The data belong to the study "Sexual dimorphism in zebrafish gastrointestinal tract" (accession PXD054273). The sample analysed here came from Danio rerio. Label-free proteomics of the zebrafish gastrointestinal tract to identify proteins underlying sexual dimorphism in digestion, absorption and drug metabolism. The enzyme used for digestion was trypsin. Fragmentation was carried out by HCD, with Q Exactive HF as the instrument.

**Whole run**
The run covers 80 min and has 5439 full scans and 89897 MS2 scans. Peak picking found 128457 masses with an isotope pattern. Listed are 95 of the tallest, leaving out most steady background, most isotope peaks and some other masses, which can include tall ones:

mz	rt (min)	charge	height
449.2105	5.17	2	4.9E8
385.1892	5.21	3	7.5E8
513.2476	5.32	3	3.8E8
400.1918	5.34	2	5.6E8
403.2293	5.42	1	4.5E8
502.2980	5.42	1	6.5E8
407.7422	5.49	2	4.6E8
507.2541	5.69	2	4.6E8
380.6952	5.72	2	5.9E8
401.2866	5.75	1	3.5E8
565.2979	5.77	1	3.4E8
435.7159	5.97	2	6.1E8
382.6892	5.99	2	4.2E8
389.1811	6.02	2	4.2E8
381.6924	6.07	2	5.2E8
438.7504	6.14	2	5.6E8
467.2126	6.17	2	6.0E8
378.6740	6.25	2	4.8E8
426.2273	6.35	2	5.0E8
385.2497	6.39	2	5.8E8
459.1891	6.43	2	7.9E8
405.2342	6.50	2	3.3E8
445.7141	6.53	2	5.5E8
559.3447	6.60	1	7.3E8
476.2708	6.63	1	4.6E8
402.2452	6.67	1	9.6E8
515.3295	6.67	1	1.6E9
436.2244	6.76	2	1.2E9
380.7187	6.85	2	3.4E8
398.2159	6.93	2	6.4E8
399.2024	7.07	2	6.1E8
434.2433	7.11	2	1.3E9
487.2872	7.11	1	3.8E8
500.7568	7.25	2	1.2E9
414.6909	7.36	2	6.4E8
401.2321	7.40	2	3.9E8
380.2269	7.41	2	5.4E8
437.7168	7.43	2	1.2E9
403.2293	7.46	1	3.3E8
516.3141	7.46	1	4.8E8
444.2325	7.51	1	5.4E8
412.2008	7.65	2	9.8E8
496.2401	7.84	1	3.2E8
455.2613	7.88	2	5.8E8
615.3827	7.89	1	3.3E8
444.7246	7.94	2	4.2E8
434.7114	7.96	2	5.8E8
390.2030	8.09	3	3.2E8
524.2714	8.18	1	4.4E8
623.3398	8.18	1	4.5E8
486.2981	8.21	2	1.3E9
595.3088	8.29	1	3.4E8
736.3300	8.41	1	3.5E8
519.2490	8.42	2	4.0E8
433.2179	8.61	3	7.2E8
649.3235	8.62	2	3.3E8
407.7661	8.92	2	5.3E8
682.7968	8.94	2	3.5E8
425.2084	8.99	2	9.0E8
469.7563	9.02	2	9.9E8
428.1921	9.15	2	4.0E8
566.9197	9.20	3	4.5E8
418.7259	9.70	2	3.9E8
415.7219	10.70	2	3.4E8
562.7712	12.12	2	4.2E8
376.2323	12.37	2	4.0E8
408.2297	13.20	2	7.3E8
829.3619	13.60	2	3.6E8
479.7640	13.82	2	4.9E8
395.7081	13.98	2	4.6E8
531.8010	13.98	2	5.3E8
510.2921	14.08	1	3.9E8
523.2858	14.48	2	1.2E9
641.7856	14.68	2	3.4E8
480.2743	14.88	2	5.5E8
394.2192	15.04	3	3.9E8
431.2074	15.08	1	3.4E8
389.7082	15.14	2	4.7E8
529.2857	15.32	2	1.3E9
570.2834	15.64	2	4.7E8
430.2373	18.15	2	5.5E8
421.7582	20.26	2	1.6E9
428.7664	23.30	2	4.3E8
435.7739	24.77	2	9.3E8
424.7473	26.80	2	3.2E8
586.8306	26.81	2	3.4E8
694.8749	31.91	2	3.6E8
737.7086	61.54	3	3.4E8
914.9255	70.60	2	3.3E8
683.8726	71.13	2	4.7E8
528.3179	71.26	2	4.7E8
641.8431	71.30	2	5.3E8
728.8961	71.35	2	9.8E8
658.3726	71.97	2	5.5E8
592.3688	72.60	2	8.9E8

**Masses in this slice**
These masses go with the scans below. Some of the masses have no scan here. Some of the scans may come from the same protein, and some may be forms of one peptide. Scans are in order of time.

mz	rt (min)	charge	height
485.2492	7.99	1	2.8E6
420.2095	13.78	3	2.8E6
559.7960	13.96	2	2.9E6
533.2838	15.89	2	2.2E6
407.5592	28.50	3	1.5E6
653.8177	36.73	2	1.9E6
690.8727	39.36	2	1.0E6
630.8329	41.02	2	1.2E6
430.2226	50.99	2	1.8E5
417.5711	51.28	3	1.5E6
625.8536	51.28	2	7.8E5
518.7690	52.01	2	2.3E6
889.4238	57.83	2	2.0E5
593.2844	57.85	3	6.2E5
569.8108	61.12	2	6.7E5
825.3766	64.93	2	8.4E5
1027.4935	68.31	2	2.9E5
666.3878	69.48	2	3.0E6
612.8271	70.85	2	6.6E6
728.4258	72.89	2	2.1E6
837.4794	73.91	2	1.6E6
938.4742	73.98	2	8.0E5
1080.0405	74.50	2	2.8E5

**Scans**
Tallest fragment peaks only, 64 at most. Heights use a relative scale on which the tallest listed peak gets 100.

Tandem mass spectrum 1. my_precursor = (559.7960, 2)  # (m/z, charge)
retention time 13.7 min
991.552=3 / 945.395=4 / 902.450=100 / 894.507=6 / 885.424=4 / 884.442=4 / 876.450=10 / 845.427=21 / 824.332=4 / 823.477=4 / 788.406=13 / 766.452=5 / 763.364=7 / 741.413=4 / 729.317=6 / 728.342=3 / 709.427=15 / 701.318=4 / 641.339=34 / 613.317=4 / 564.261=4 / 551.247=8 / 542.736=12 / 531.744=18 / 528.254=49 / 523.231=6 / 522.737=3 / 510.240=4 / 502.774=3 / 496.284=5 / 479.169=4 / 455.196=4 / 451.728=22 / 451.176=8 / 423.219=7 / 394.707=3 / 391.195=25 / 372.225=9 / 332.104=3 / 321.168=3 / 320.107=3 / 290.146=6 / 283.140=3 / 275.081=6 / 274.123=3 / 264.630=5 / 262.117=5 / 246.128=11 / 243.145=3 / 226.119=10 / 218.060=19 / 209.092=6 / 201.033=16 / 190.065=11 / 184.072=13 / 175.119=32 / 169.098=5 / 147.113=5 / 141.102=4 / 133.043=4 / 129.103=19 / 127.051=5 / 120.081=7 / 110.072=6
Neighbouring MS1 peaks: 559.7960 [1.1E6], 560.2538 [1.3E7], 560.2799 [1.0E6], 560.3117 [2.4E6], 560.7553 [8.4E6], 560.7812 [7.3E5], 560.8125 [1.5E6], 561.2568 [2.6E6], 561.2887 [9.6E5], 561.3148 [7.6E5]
Peak annotations:
imm F	120.08
y1-H2O	129.10
y1	147.11
b2-NH3	226.12
b2	243.15
y3	372.23
y8 2+	502.77
y6	763.36
y7	876.45
Peptide call: NKLDEFPQK
Reliability: highly likely, 90%
Protein: Apolipoprotein B-100 (apoba, A0A8N7T7N7)
Likely also present: GC[+57.0215]GGFLHTDR (2+, m/z 560.25): y1 175.12, b2 218.06, b3 275.08, y2 290.15, b4 332.10, y3 391.20, b5 479.17, y4 528.25, y5 641.34, b7 729.32, y6 788.41, y7 845.43, y8 902.45, b9 945.40

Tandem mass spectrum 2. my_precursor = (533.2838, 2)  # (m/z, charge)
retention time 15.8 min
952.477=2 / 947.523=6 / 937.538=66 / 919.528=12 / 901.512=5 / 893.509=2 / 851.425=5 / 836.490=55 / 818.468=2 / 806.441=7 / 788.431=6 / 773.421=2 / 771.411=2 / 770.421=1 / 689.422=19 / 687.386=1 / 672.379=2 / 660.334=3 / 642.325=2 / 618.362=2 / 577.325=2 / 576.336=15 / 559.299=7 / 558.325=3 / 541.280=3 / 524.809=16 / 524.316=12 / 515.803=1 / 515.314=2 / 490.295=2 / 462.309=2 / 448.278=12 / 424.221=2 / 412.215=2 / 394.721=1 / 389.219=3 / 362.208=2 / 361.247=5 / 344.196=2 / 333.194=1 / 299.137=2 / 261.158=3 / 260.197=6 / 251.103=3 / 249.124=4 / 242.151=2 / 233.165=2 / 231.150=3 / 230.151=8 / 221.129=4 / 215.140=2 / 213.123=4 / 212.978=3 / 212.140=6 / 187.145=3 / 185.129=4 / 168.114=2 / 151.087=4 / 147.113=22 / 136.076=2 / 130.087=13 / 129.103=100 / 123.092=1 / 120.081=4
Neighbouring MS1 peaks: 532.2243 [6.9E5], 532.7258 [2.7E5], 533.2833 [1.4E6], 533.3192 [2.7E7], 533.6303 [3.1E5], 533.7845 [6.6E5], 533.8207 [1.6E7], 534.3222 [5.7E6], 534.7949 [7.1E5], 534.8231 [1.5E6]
Peak annotations:
y1-H2O	129.10
y1-NH3	130.09
imm Y	136.08
y1	147.11
a2	187.15
b2	215.14
y2	261.16
y3	424.22
y7	851.43
y8	952.48
Peptide call: LTGQELYNK
Reliability: highly likely, 90%
Protein: Apolipoprotein B-100 (apoba, A0A8N7T7N7)

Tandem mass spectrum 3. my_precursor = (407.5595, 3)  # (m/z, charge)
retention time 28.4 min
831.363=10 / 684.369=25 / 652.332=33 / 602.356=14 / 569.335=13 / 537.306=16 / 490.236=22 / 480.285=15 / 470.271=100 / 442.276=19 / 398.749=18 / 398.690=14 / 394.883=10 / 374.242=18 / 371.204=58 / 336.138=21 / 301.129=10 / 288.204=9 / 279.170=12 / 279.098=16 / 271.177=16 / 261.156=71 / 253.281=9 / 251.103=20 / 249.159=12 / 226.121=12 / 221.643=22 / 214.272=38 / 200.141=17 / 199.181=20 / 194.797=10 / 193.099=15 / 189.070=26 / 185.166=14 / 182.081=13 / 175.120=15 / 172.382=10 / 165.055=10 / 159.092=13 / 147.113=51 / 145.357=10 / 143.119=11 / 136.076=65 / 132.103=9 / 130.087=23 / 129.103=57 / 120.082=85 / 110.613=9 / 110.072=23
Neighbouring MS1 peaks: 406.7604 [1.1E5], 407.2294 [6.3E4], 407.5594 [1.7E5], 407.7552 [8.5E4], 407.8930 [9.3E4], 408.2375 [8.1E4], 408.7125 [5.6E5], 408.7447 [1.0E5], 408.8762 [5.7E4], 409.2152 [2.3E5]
Peak annotations:
y1-H2O	129.10
y1-NH3	130.09
imm Y	136.08
y1	147.11
DY-CO internal	251.10
y2	261.16
DY internal	279.10
b3	371.20
y3	374.24
a4	442.28
b4	470.27
y4	537.31
b5	569.34
y5	652.33
b6	684.37
Peptide call: VRDVVDYINK
Reliability: almost certain, 99%
Protein: Apolipoprotein B-100 (apoba, A0A8N7T7N7)

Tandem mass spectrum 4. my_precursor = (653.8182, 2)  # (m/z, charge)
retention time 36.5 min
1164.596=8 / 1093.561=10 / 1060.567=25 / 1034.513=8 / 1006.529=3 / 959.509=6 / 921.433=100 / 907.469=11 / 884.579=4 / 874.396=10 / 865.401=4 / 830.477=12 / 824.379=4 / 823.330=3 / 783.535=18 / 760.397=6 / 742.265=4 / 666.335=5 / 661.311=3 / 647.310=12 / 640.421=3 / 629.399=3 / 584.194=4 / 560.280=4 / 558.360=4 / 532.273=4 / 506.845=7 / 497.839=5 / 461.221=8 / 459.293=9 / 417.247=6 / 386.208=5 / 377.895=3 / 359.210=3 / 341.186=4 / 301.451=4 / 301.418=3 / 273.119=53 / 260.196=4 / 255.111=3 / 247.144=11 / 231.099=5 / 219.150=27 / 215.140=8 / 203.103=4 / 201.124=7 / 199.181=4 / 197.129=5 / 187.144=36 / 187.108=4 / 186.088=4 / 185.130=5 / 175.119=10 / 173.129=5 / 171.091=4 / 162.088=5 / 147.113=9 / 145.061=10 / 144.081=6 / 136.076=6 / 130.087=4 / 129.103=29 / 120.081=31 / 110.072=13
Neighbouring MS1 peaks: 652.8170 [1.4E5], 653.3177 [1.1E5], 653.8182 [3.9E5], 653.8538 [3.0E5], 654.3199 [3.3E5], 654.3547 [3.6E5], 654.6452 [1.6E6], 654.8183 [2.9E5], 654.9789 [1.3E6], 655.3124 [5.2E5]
Peak annotations:
imm Y	136.08
b2	145.06
y1	175.12
b3-H2O	255.11
b3	273.12
b4	386.21
y3	417.25
y7 2+	461.22
y4	532.27
y5	661.31
y6	824.38
y7	921.43
y8	1034.51
Peptide call: SGQIPYEDIER
Reliability: almost certain, 99%
Protein: Apolipoprotein B-100 (apoba, A0A8N7T7N7)

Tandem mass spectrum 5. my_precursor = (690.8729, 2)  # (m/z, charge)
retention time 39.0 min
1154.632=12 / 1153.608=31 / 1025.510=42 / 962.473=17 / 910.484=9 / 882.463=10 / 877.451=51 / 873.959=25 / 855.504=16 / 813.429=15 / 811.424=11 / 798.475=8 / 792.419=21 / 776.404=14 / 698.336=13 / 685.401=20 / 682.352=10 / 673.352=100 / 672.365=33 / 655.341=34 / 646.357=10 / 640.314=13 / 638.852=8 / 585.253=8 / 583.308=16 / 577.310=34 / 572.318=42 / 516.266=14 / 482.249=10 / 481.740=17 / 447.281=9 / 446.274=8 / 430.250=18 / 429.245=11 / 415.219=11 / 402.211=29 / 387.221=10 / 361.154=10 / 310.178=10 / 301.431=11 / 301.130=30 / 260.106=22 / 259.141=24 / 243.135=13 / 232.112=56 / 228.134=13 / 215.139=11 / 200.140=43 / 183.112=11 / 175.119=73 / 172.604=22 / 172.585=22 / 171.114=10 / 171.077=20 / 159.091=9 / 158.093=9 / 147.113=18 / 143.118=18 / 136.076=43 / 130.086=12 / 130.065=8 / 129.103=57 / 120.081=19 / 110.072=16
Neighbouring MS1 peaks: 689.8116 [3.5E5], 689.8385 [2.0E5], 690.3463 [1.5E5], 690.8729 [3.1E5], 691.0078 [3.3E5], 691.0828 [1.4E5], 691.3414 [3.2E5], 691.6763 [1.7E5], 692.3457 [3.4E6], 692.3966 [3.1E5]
Peak annotations:
y1-H2O	129.10
y1-NH3	130.09
imm Y	136.08
y1	147.11
a2	200.14
b2	228.13
y2	310.18
y10 2+	577.31
y5	583.31
precursor-NH3 2+	682.35
y6	698.34
y7	811.42
b8-NH3	882.46
y8	910.48
y9	1025.51
y10	1153.61
Peptide call: NIKDVIDTTAYK
Reliability: almost certain, 99%
Protein: Apolipoprotein B-100 (apoba, A0A8N7T7N7)

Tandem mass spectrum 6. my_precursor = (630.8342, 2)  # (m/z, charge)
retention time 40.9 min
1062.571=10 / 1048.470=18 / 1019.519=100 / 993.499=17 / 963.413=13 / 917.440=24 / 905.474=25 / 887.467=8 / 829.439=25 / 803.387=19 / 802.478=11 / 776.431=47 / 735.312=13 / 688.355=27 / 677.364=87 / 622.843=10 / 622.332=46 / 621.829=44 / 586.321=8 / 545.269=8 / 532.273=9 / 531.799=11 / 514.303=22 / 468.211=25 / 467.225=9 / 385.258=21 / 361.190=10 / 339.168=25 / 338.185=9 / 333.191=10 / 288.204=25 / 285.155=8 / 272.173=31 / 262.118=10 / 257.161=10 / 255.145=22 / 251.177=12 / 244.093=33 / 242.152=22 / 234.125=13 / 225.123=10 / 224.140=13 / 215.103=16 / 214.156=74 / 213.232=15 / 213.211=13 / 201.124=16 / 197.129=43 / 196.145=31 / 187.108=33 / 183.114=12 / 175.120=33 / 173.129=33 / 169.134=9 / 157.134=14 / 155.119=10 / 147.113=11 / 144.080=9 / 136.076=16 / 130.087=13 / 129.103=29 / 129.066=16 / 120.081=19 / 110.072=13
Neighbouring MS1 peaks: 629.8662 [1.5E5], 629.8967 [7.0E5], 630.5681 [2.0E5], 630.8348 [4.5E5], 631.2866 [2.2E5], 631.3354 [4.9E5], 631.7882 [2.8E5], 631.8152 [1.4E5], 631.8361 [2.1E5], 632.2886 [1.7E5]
Peak annotations:
imm Y	136.08
y1	175.12
a2	214.16
b2-H2O	224.14
b2-NH3	225.12
b2	242.15
NE internal	244.09
y2-NH3	255.15
y2	272.17
b3-H2O	338.19
b3-NH3	339.17
y3	385.26
b4-H2O	467.23
b4-NH3	468.21
y4	514.30
precursor-H2O 2+	621.83
precursor-H2O 2+ isotope	622.33
y5	677.36
y6	776.43
y7-H2O	887.47
y7	905.47
y8	1019.52
Peptide call: QINEVYEIPR
Reliability: almost certain, 99%
Protein: Apolipoprotein B-100 (apoba, A0A8N7T7N7)

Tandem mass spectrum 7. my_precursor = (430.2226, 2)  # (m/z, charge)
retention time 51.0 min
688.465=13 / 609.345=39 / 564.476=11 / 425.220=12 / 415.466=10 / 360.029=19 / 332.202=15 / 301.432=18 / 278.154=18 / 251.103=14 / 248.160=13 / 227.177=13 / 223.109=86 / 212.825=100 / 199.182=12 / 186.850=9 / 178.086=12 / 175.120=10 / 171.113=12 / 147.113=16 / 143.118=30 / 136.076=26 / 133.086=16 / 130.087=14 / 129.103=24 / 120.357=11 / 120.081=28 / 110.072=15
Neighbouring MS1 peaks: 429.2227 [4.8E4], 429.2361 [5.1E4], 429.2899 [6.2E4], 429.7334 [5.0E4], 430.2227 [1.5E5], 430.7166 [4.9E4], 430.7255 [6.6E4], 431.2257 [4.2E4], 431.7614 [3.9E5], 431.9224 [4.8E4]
Peak annotations:
imm F	120.08
y1-H2O	129.10
y1-NH3	130.09
imm Y	136.08
y1	147.11
a2	223.11
b2	251.10
y2	278.15
y3	425.22
y5	609.35
Peptide call: SYLAFMK
Reliability: highly likely, 95%
Protein: Apolipoprotein B-100 (apoba, A0A8N7T7N7)

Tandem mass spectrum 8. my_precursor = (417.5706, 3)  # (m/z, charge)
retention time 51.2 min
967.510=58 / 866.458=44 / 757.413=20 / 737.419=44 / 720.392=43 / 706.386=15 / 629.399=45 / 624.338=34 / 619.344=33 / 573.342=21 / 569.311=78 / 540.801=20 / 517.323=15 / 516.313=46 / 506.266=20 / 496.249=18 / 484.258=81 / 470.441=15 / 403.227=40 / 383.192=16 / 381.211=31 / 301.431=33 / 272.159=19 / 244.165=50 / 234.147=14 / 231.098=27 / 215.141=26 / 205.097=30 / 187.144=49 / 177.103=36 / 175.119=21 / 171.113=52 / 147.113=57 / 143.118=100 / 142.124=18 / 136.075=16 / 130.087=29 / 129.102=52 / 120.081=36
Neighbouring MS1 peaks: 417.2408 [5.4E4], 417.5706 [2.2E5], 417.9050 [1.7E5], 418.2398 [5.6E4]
Peak annotations:
imm F	120.08
y1-H2O	129.10
y1-NH3	130.09
a2	143.12
y1	147.11
b2	171.11
LT-CO internal	187.14
LT internal	215.14
TE internal	231.10
y2	234.15
GLT internal	272.16
y3	381.21
y8 2+	484.26
y9 2+	540.80
y10 2+	569.31
y5	624.34
y6-NH3	720.39
y6	737.42
y7	866.46
y8	967.51
Peptide call: IGLTELKDFSK
Reliability: almost certain, 99%
Protein: Apolipoprotein B-100 (apoba, A0A8N7T7N7)

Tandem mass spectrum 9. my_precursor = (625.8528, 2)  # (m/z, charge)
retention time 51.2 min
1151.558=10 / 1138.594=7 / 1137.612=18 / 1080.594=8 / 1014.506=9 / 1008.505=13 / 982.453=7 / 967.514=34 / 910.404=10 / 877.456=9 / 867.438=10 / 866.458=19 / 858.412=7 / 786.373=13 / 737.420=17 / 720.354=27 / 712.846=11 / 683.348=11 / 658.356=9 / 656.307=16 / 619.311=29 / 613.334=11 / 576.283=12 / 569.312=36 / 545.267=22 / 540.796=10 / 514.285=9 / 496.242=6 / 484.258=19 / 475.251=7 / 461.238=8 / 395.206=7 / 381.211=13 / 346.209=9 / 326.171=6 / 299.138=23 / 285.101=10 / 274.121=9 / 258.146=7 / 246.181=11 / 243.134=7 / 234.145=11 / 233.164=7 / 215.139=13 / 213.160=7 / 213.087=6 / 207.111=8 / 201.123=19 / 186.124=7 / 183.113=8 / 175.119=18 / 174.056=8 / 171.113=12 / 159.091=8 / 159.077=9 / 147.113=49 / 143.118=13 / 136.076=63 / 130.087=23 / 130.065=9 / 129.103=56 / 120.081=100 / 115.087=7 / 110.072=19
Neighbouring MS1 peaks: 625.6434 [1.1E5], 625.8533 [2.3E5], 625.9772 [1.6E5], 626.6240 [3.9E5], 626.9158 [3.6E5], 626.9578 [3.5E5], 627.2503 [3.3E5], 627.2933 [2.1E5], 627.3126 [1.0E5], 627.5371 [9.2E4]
The same neutral mass as scan 8, in a different charge state and at about the same time. Shared peaks include scan 8's y2, y3, y6, y7, y8, y8 2+, y9 2+ and y10 2+.
Peak annotations:
imm F	120.08
y1-H2O	129.10
y1-NH3	130.09
a2	143.12
y1	147.11
b2	171.11
y2	234.15
y3	381.21
y8-H2O 2+	475.25
y8 2+	484.26
y4	496.24
b5	514.29
y9 2+	540.80
y10 2+	569.31
y6	737.42
y7	866.46
y8	967.51
y9	1080.59
y10	1137.61
Peptide call: IGLTELKDFSK
Reliability: almost certain, 99%
Protein: Apolipoprotein B-100 (apoba, A0A8N7T7N7)
Likely also present: YYKVEPLDFTGTDAQK (3+, m/z 625.64): y3 346.21, y4 461.24, y7 720.35, y9 982.45, b8 1008.51

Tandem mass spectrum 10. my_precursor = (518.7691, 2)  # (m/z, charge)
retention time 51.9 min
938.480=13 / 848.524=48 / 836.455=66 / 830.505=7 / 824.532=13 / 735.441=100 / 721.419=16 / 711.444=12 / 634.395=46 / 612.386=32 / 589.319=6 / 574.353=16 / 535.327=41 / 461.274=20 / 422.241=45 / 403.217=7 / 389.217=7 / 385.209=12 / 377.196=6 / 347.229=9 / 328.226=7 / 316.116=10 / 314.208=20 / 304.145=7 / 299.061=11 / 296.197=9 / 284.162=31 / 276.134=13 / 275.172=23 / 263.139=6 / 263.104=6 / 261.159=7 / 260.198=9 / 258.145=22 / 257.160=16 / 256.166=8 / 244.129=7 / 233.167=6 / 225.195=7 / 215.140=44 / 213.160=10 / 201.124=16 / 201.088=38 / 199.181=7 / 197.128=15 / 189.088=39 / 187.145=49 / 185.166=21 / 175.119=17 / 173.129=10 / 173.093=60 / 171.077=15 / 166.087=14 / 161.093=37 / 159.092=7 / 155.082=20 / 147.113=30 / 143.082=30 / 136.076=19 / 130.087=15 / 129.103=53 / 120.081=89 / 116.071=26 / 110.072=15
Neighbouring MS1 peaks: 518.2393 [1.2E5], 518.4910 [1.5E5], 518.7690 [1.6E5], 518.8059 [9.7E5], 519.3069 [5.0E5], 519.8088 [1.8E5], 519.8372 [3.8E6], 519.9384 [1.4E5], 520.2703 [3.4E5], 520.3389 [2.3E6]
Peak annotations:
imm F	120.08
y1-H2O	129.10
y1-NH3	130.09
y1	147.11
a2	173.09
b2	201.09
y2	260.20
b3	316.12
y3	347.23
y4	461.27
y5	574.35
y7	836.46
Peptide call: AEDFLNSLK
Reliability: almost certain, 99%
Protein: Apolipoprotein B-100 (apoba, A0A8N7T7N7)
Likely also present: STITVLFQK (2+, m/z 518.81): b2 189.09, y2 275.17, b4 403.22, y3 422.24, y4 535.33, y5 634.40, y6 735.44, y7 848.52

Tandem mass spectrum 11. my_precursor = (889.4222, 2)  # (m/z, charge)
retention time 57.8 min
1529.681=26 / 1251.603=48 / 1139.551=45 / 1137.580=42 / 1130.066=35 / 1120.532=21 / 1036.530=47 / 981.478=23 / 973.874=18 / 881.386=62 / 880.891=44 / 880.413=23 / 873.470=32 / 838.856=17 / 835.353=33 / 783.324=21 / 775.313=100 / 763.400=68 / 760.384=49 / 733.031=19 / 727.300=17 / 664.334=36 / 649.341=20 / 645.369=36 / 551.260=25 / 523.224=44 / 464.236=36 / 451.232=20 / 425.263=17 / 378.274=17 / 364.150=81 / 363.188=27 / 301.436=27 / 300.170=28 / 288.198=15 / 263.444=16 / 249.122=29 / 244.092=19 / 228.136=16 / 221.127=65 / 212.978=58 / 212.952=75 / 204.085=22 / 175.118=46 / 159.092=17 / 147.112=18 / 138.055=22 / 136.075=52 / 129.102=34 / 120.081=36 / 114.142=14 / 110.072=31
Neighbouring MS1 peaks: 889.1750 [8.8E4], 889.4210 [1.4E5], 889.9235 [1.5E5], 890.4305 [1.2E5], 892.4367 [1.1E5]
Peak annotations:
imm F	120.08
y1-H2O	129.10
imm Y	136.08
y1	147.11
a2	221.13
b2	249.12
b3	364.15
y5	645.37
y6	760.38
y7	873.47
precursor-H2O 2+	880.41
precursor-NH3 2+	880.89
precursor-NH3 2+ isotope	881.39
y8	1036.53
y9	1137.58
y10	1251.60
y12	1529.68
Peptide call: TFDYNTYIDEVNRK
Reliability: almost certain, 99%
Protein: Apolipoprotein B-100 (apoba, A0A8N7T7N7)

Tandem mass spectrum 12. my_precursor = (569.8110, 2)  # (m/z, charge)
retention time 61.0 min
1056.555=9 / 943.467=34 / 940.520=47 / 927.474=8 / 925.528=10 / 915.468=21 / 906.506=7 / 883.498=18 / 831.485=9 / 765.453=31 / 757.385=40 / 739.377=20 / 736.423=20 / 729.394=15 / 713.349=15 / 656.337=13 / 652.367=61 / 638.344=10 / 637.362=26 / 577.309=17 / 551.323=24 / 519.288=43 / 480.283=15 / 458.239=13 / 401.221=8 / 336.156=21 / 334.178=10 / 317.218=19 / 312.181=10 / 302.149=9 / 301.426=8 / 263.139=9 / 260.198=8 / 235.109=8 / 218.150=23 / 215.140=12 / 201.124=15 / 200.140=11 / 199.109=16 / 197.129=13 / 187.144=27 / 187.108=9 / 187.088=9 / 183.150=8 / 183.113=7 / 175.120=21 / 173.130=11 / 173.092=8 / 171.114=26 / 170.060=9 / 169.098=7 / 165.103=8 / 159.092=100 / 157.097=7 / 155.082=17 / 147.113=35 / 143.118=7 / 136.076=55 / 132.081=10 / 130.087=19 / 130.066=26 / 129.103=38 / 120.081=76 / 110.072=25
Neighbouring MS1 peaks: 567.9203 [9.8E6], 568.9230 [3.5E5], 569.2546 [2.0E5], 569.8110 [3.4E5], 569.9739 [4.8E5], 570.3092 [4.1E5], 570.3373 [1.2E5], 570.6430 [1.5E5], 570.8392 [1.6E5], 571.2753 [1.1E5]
Peak annotations:
imm F	120.08
y1-H2O	129.10
y1-NH3	130.09
y1	147.11
a2	171.11
b2	199.11
y2	260.20
PGF internal	302.15
PGFV internal	401.22
y9 2+	519.29
y5	637.36
y6	736.42
y7	883.50
y8	940.52
Peptide call: TPGFVFETIK
Reliability: almost certain, 99%
Protein: Neurobeachin-like protein 2 (nbeal2, E7FAW3)

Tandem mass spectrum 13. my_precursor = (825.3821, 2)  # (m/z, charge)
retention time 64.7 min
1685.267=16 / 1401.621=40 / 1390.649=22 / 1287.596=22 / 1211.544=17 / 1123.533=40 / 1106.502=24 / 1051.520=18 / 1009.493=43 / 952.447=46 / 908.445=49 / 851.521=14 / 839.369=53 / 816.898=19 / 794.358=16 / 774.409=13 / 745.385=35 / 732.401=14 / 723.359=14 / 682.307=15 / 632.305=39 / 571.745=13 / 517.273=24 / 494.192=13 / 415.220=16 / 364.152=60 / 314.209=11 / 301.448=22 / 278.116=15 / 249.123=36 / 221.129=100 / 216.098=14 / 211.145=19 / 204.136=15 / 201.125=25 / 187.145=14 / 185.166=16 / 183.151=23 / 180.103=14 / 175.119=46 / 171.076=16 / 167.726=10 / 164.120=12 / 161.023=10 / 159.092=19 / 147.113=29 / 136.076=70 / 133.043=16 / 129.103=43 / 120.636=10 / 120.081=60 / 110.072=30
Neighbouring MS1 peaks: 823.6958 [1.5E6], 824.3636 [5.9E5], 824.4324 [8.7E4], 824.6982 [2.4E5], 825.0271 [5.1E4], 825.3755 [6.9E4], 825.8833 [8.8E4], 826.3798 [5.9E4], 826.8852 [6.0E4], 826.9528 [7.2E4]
Against scan 11, the neutral mass is about 128.08 Da lighter. Recurring here: scan 11's b2 and b3. Shifted by that mass: that scan's y6 to 632.31 (y5 here), y7 to 745.39 (y6 here), y8 to 908.45 (y7 here), y9 to 1009.49 (y8 here), y10 to 1123.53 (y9 here).
Peak annotations:
imm F	120.08
imm Y	136.08
y1	175.12
NT internal	216.10
a2	221.13
b2	249.12
YN internal	278.12
b3	364.15
DYNT internal	494.19
y4	517.27
y5	632.31
y6	745.39
y7	908.45
y8	1009.49
y9-NH3	1106.50
y9	1123.53
y11	1401.62
Peptide call: TFDYNTYIDEVNR
Reliability: highly likely, 90%
Protein: Apolipoprotein B-100 (apoba, A0A8N7T7N7)

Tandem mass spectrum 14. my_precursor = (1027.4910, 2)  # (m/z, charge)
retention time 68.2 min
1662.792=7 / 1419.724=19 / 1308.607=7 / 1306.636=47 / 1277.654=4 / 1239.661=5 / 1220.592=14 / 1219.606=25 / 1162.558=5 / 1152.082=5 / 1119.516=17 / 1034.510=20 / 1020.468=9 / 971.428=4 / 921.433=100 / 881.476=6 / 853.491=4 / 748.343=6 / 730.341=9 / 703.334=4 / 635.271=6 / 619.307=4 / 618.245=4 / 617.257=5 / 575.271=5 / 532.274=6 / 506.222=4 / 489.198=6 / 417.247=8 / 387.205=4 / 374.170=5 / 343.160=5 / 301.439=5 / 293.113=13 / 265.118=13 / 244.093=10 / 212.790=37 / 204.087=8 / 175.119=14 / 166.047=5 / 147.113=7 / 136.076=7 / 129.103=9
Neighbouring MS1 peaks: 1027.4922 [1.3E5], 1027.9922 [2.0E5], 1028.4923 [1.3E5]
Against scan 4, the neutral mass is about 747.35 Da heavier. Shared peaks include that scan's y1, y3, y4, y7 and y8. Shifted by that mass: scan 4's b3 to 1020.47 (b9 here).
Peak annotations:
imm Y	136.08
y1	175.12
DQ internal	244.09
a2	265.12
b2	293.11
VDQ internal	343.16
b3-H2O	374.17
y3	417.25
b4-H2O	489.20
YVDQ internal	506.22
y4	532.27
b5-H2O	617.26
b5-NH3	618.25
b5	635.27
b6-H2O	730.34
b6	748.34
y7	921.43
b9	1020.47
y8	1034.51
y9	1162.56
y10	1219.61
y11	1306.64
y12	1419.72
y14	1662.79
Peptide call: EYVDQLSGQIPYEDIER
Reliability: almost certain, 99%
Protein: Apolipoprotein B-100 (apoba, A0A8N7T7N7)

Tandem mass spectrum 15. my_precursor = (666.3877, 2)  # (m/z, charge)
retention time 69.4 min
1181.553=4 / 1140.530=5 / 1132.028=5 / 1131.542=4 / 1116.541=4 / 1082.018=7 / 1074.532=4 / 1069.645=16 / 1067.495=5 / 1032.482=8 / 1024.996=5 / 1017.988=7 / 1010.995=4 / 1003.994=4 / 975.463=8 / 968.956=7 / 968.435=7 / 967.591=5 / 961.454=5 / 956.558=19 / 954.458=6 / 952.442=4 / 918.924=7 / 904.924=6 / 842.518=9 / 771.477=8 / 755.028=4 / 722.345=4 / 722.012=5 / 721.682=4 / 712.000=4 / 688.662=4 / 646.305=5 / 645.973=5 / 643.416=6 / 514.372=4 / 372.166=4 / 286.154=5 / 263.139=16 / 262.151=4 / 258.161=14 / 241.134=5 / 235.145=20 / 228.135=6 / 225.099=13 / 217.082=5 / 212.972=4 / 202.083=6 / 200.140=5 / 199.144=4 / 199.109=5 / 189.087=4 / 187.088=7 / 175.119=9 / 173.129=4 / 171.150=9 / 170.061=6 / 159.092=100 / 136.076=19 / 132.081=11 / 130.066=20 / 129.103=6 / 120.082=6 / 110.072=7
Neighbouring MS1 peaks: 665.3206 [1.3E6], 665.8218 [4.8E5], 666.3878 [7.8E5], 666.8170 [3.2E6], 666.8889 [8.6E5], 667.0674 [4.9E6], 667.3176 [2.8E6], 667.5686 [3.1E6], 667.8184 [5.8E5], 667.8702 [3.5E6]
Peak annotations:
imm Y	136.08
y1	175.12
a2	235.15
b2	263.14
y4	514.37
y5	643.42
y6	771.48
y7	842.52
y8	956.56
y9	1069.65
Peptide call: VYLNAQELILR
Reliability: almost certain, 99%
Protein: Apolipoprotein B-100 (apoba, A0A8N7T7N7)

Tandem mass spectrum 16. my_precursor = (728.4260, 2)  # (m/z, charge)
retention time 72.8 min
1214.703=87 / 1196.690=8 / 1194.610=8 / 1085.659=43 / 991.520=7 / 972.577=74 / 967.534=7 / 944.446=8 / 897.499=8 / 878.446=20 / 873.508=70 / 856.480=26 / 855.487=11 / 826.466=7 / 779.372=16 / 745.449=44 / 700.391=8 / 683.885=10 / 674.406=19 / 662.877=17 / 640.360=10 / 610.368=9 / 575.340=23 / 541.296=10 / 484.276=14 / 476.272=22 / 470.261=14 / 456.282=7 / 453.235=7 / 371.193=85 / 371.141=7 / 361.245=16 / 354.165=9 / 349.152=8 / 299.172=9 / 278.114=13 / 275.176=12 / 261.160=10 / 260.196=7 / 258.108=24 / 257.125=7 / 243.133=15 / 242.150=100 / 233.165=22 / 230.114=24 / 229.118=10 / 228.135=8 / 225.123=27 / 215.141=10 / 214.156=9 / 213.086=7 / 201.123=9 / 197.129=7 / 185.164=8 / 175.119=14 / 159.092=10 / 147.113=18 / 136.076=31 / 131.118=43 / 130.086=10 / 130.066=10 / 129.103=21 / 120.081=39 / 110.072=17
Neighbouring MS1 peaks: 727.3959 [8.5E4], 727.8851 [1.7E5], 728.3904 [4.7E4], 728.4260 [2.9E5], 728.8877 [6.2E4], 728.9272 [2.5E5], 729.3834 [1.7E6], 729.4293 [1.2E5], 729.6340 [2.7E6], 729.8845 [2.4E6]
Peak annotations:
y1-H2O	129.10
y1-NH3	130.09
y1	147.11
TL-H2O internal	197.13
a2	214.16
TL internal	215.14
b2-NH3	225.12
VQ internal	228.14
QE-CO internal	230.11
b2	242.15
EL internal	243.13
QE internal	258.11
y2	260.20
VQA internal	299.17
b3-NH3	354.17
y3	361.25
b3	371.19
a4	456.28
QELV internal	470.26
y4	476.27
b4	484.28
y5	575.34
y12-H2O 2+	662.88
y6	674.41
y7	745.45
y8-H2O	855.49
y8-NH3	856.48
y8	873.51
y9	972.58
y10	1085.66
y11-H2O	1196.69
y11	1214.70
Peptide call: IQELVQAVVDTLK
Reliability: almost certain, 99%
Protein: Apolipoprotein B-100 (apoba, A0A8N7T7N7)

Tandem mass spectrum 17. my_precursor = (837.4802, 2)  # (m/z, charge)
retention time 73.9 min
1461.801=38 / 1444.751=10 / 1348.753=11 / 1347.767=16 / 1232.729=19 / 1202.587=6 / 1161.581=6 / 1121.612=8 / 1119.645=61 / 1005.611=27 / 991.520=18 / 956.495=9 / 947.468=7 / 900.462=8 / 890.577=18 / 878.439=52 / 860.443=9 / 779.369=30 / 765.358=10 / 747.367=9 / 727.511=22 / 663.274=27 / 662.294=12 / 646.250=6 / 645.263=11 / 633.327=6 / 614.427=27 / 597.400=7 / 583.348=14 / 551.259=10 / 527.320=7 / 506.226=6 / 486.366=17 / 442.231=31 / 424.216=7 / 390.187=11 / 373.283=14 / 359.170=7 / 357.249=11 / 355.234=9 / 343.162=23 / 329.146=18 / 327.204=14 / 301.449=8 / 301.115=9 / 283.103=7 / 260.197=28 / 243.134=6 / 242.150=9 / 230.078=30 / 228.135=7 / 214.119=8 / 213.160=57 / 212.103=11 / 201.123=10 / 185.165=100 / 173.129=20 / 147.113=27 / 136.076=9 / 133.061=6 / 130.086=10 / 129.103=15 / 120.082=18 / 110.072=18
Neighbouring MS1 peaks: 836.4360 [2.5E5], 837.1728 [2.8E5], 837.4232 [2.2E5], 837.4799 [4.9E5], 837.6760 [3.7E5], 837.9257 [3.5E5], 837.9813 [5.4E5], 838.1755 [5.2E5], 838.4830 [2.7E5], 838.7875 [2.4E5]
Peak annotations:
y1-H2O	129.10
y1-NH3	130.09
imm Y	136.08
y1	147.11
a2	185.17
b2	213.16
VN internal	214.12
LN internal	228.14
ND internal	230.08
IQ internal	242.15
y2	260.20
b3	327.20
VND internal	329.15
NDL internal	343.16
IQL internal	355.23
y3	373.28
b4-H2O	424.22
b4	442.23
y4	486.37
LNDY internal	506.23
y5-NH3	597.40
y5	614.43
y6	727.51
y7	890.58
y8	1005.61
y9	1119.65
y10	1232.73
y11	1347.77
y12	1461.80
Peptide call: IVNDLNDYIQLIIK
Reliability: almost certain, 99%
Protein: Apolipoprotein B-100 (apoba, A0A8N7T7N7)

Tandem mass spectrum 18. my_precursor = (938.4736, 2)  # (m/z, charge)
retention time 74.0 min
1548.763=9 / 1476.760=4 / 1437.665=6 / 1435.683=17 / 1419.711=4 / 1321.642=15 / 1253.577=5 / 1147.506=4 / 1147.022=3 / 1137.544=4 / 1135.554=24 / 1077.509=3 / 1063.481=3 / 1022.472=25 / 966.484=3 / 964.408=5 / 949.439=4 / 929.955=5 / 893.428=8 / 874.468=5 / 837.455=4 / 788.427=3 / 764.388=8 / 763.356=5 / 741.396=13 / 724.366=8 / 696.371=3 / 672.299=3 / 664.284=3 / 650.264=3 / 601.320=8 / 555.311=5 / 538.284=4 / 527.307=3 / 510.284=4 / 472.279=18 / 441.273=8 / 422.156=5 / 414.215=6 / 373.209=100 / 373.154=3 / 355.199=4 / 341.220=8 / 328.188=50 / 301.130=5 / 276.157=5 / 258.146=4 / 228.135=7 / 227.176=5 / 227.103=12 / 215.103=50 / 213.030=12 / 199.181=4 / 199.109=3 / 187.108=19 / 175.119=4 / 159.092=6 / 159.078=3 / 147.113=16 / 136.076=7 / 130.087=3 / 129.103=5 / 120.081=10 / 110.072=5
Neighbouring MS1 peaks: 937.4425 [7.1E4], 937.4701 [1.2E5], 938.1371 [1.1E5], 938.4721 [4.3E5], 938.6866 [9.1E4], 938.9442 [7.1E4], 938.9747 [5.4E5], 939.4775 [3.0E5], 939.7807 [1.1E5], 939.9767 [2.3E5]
Peak annotations:
y1-H2O	129.10
y1-NH3	130.09
imm Y	136.08
y1	147.11
imm W	159.09
a2	187.11
PE-CO internal	199.11
IL-CO internal	199.18
b2	215.10
PE internal	227.10
IL internal	227.18
LN internal	228.14
y2-H2O	258.15
y2	276.16
NW internal	301.13
b3	328.19
ILN internal	341.22
y3-H2O	355.20
y3	373.21
LNW internal	414.22
EEY internal	422.16
b4	441.27
y4	472.28
b5-NH3	538.28
b5	555.31
y5	601.32
b6-NH3	724.37
b6	741.40
y6	764.39
b7-NH3	837.46
y7	893.43
precursor-NH3 2+	929.96
y8	1022.47
y9	1135.55
y10	1321.64
y11	1435.68
y12	1548.76
Peptide call: DVILNWIEEYEVPEK
Reliability: almost certain, 99%
Protein: Apolipoprotein B-100 (apoba, A0A8N7T7N7)

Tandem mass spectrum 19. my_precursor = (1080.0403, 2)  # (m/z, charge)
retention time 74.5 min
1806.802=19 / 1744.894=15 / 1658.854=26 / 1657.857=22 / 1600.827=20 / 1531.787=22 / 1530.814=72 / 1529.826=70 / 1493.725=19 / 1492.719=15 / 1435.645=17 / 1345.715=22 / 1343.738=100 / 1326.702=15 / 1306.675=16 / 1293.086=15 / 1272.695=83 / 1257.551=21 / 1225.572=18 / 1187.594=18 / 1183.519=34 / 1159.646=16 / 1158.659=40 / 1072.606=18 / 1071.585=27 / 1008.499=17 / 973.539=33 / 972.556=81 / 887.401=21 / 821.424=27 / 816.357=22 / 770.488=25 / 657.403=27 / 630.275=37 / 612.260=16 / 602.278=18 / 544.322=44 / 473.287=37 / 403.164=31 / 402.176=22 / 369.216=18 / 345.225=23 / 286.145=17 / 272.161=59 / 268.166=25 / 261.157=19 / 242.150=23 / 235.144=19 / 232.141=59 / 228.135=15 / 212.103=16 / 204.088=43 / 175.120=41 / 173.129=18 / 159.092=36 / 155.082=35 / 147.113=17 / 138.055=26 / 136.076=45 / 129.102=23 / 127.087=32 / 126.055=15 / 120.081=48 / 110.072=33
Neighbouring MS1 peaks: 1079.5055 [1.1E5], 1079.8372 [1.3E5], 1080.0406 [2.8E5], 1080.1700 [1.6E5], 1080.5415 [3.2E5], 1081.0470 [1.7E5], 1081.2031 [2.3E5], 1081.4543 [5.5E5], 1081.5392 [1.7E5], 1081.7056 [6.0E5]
Peak annotations:
imm W	159.09
y1	175.12
y2	232.14
QI internal	242.15
b3	286.15
y3	345.23
SGAW internal	402.18
y4	473.29
y5	544.32
a7	602.28
b7-H2O	612.26
b7	630.28
y6	657.40
y7	770.49
b8	816.36
b9	887.40
y9	972.56
y11	1158.66
b13-NH3	1257.55
y12	1272.70
y13-NH3	1326.70
y13	1343.74
y14	1529.83
y15	1600.83
y16	1657.86
y16 isotope	1658.85
y17	1744.89
Peptide call: DGIESGAWANSVSDILAQIGR
Reliability: almost certain, 99%
Protein: Apolipoprotein B-100 (apoba, A0A8N7T7N7)

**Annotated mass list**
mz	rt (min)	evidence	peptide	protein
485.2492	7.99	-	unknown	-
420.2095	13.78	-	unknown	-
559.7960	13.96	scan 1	NKLDEFPQK	apoba
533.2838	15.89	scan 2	LTGQELYNK	apoba
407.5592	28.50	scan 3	VRDVVDYINK	apoba
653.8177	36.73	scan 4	SGQIPYEDIER	apoba
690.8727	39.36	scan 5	NIKDVIDTTAYK	apoba
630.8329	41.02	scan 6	QINEVYEIPR	apoba
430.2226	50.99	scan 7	SYLAFMK	apoba
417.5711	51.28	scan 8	IGLTELKDFSK	apoba
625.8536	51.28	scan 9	IGLTELKDFSK	apoba
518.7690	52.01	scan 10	AEDFLNSLK	apoba
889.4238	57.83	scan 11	TFDYNTYIDEVNRK	apoba
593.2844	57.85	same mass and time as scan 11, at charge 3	TFDYNTYIDEVNRK	apoba
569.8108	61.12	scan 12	TPGFVFETIK	nbeal2
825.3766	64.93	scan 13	TFDYNTYIDEVNR	apoba
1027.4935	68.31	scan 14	EYVDQLSGQIPYEDIER	apoba
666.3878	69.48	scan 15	VYLNAQELILR	apoba
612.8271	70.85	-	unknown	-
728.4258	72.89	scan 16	IQELVQAVVDTLK	apoba
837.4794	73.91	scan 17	IVNDLNDYIQLIIK	apoba
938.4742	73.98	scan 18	DVILNWIEEYEVPEK	apoba
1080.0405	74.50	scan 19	DGIESGAWANSVSDILAQIGR	apoba

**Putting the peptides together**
- Scans 1, 2, 3, 4, 5, 6, 7, 8, 9, 10, 11, 13, 14, 15, 16, 17, 18 and 19: 17 peptides of Apolipoprotein B-100 (apoba, A0A8N7T7N7). These scans cover residues 2063-2071, 2137-2157, 2246-2262, 2269-2283, 2287-2297, 2320-2332, 2362-2375, 2379-2412, 2446-2457, 4180-4188, 4283-4291, 4327-4337 and 4373-4379 of its 4416 residues.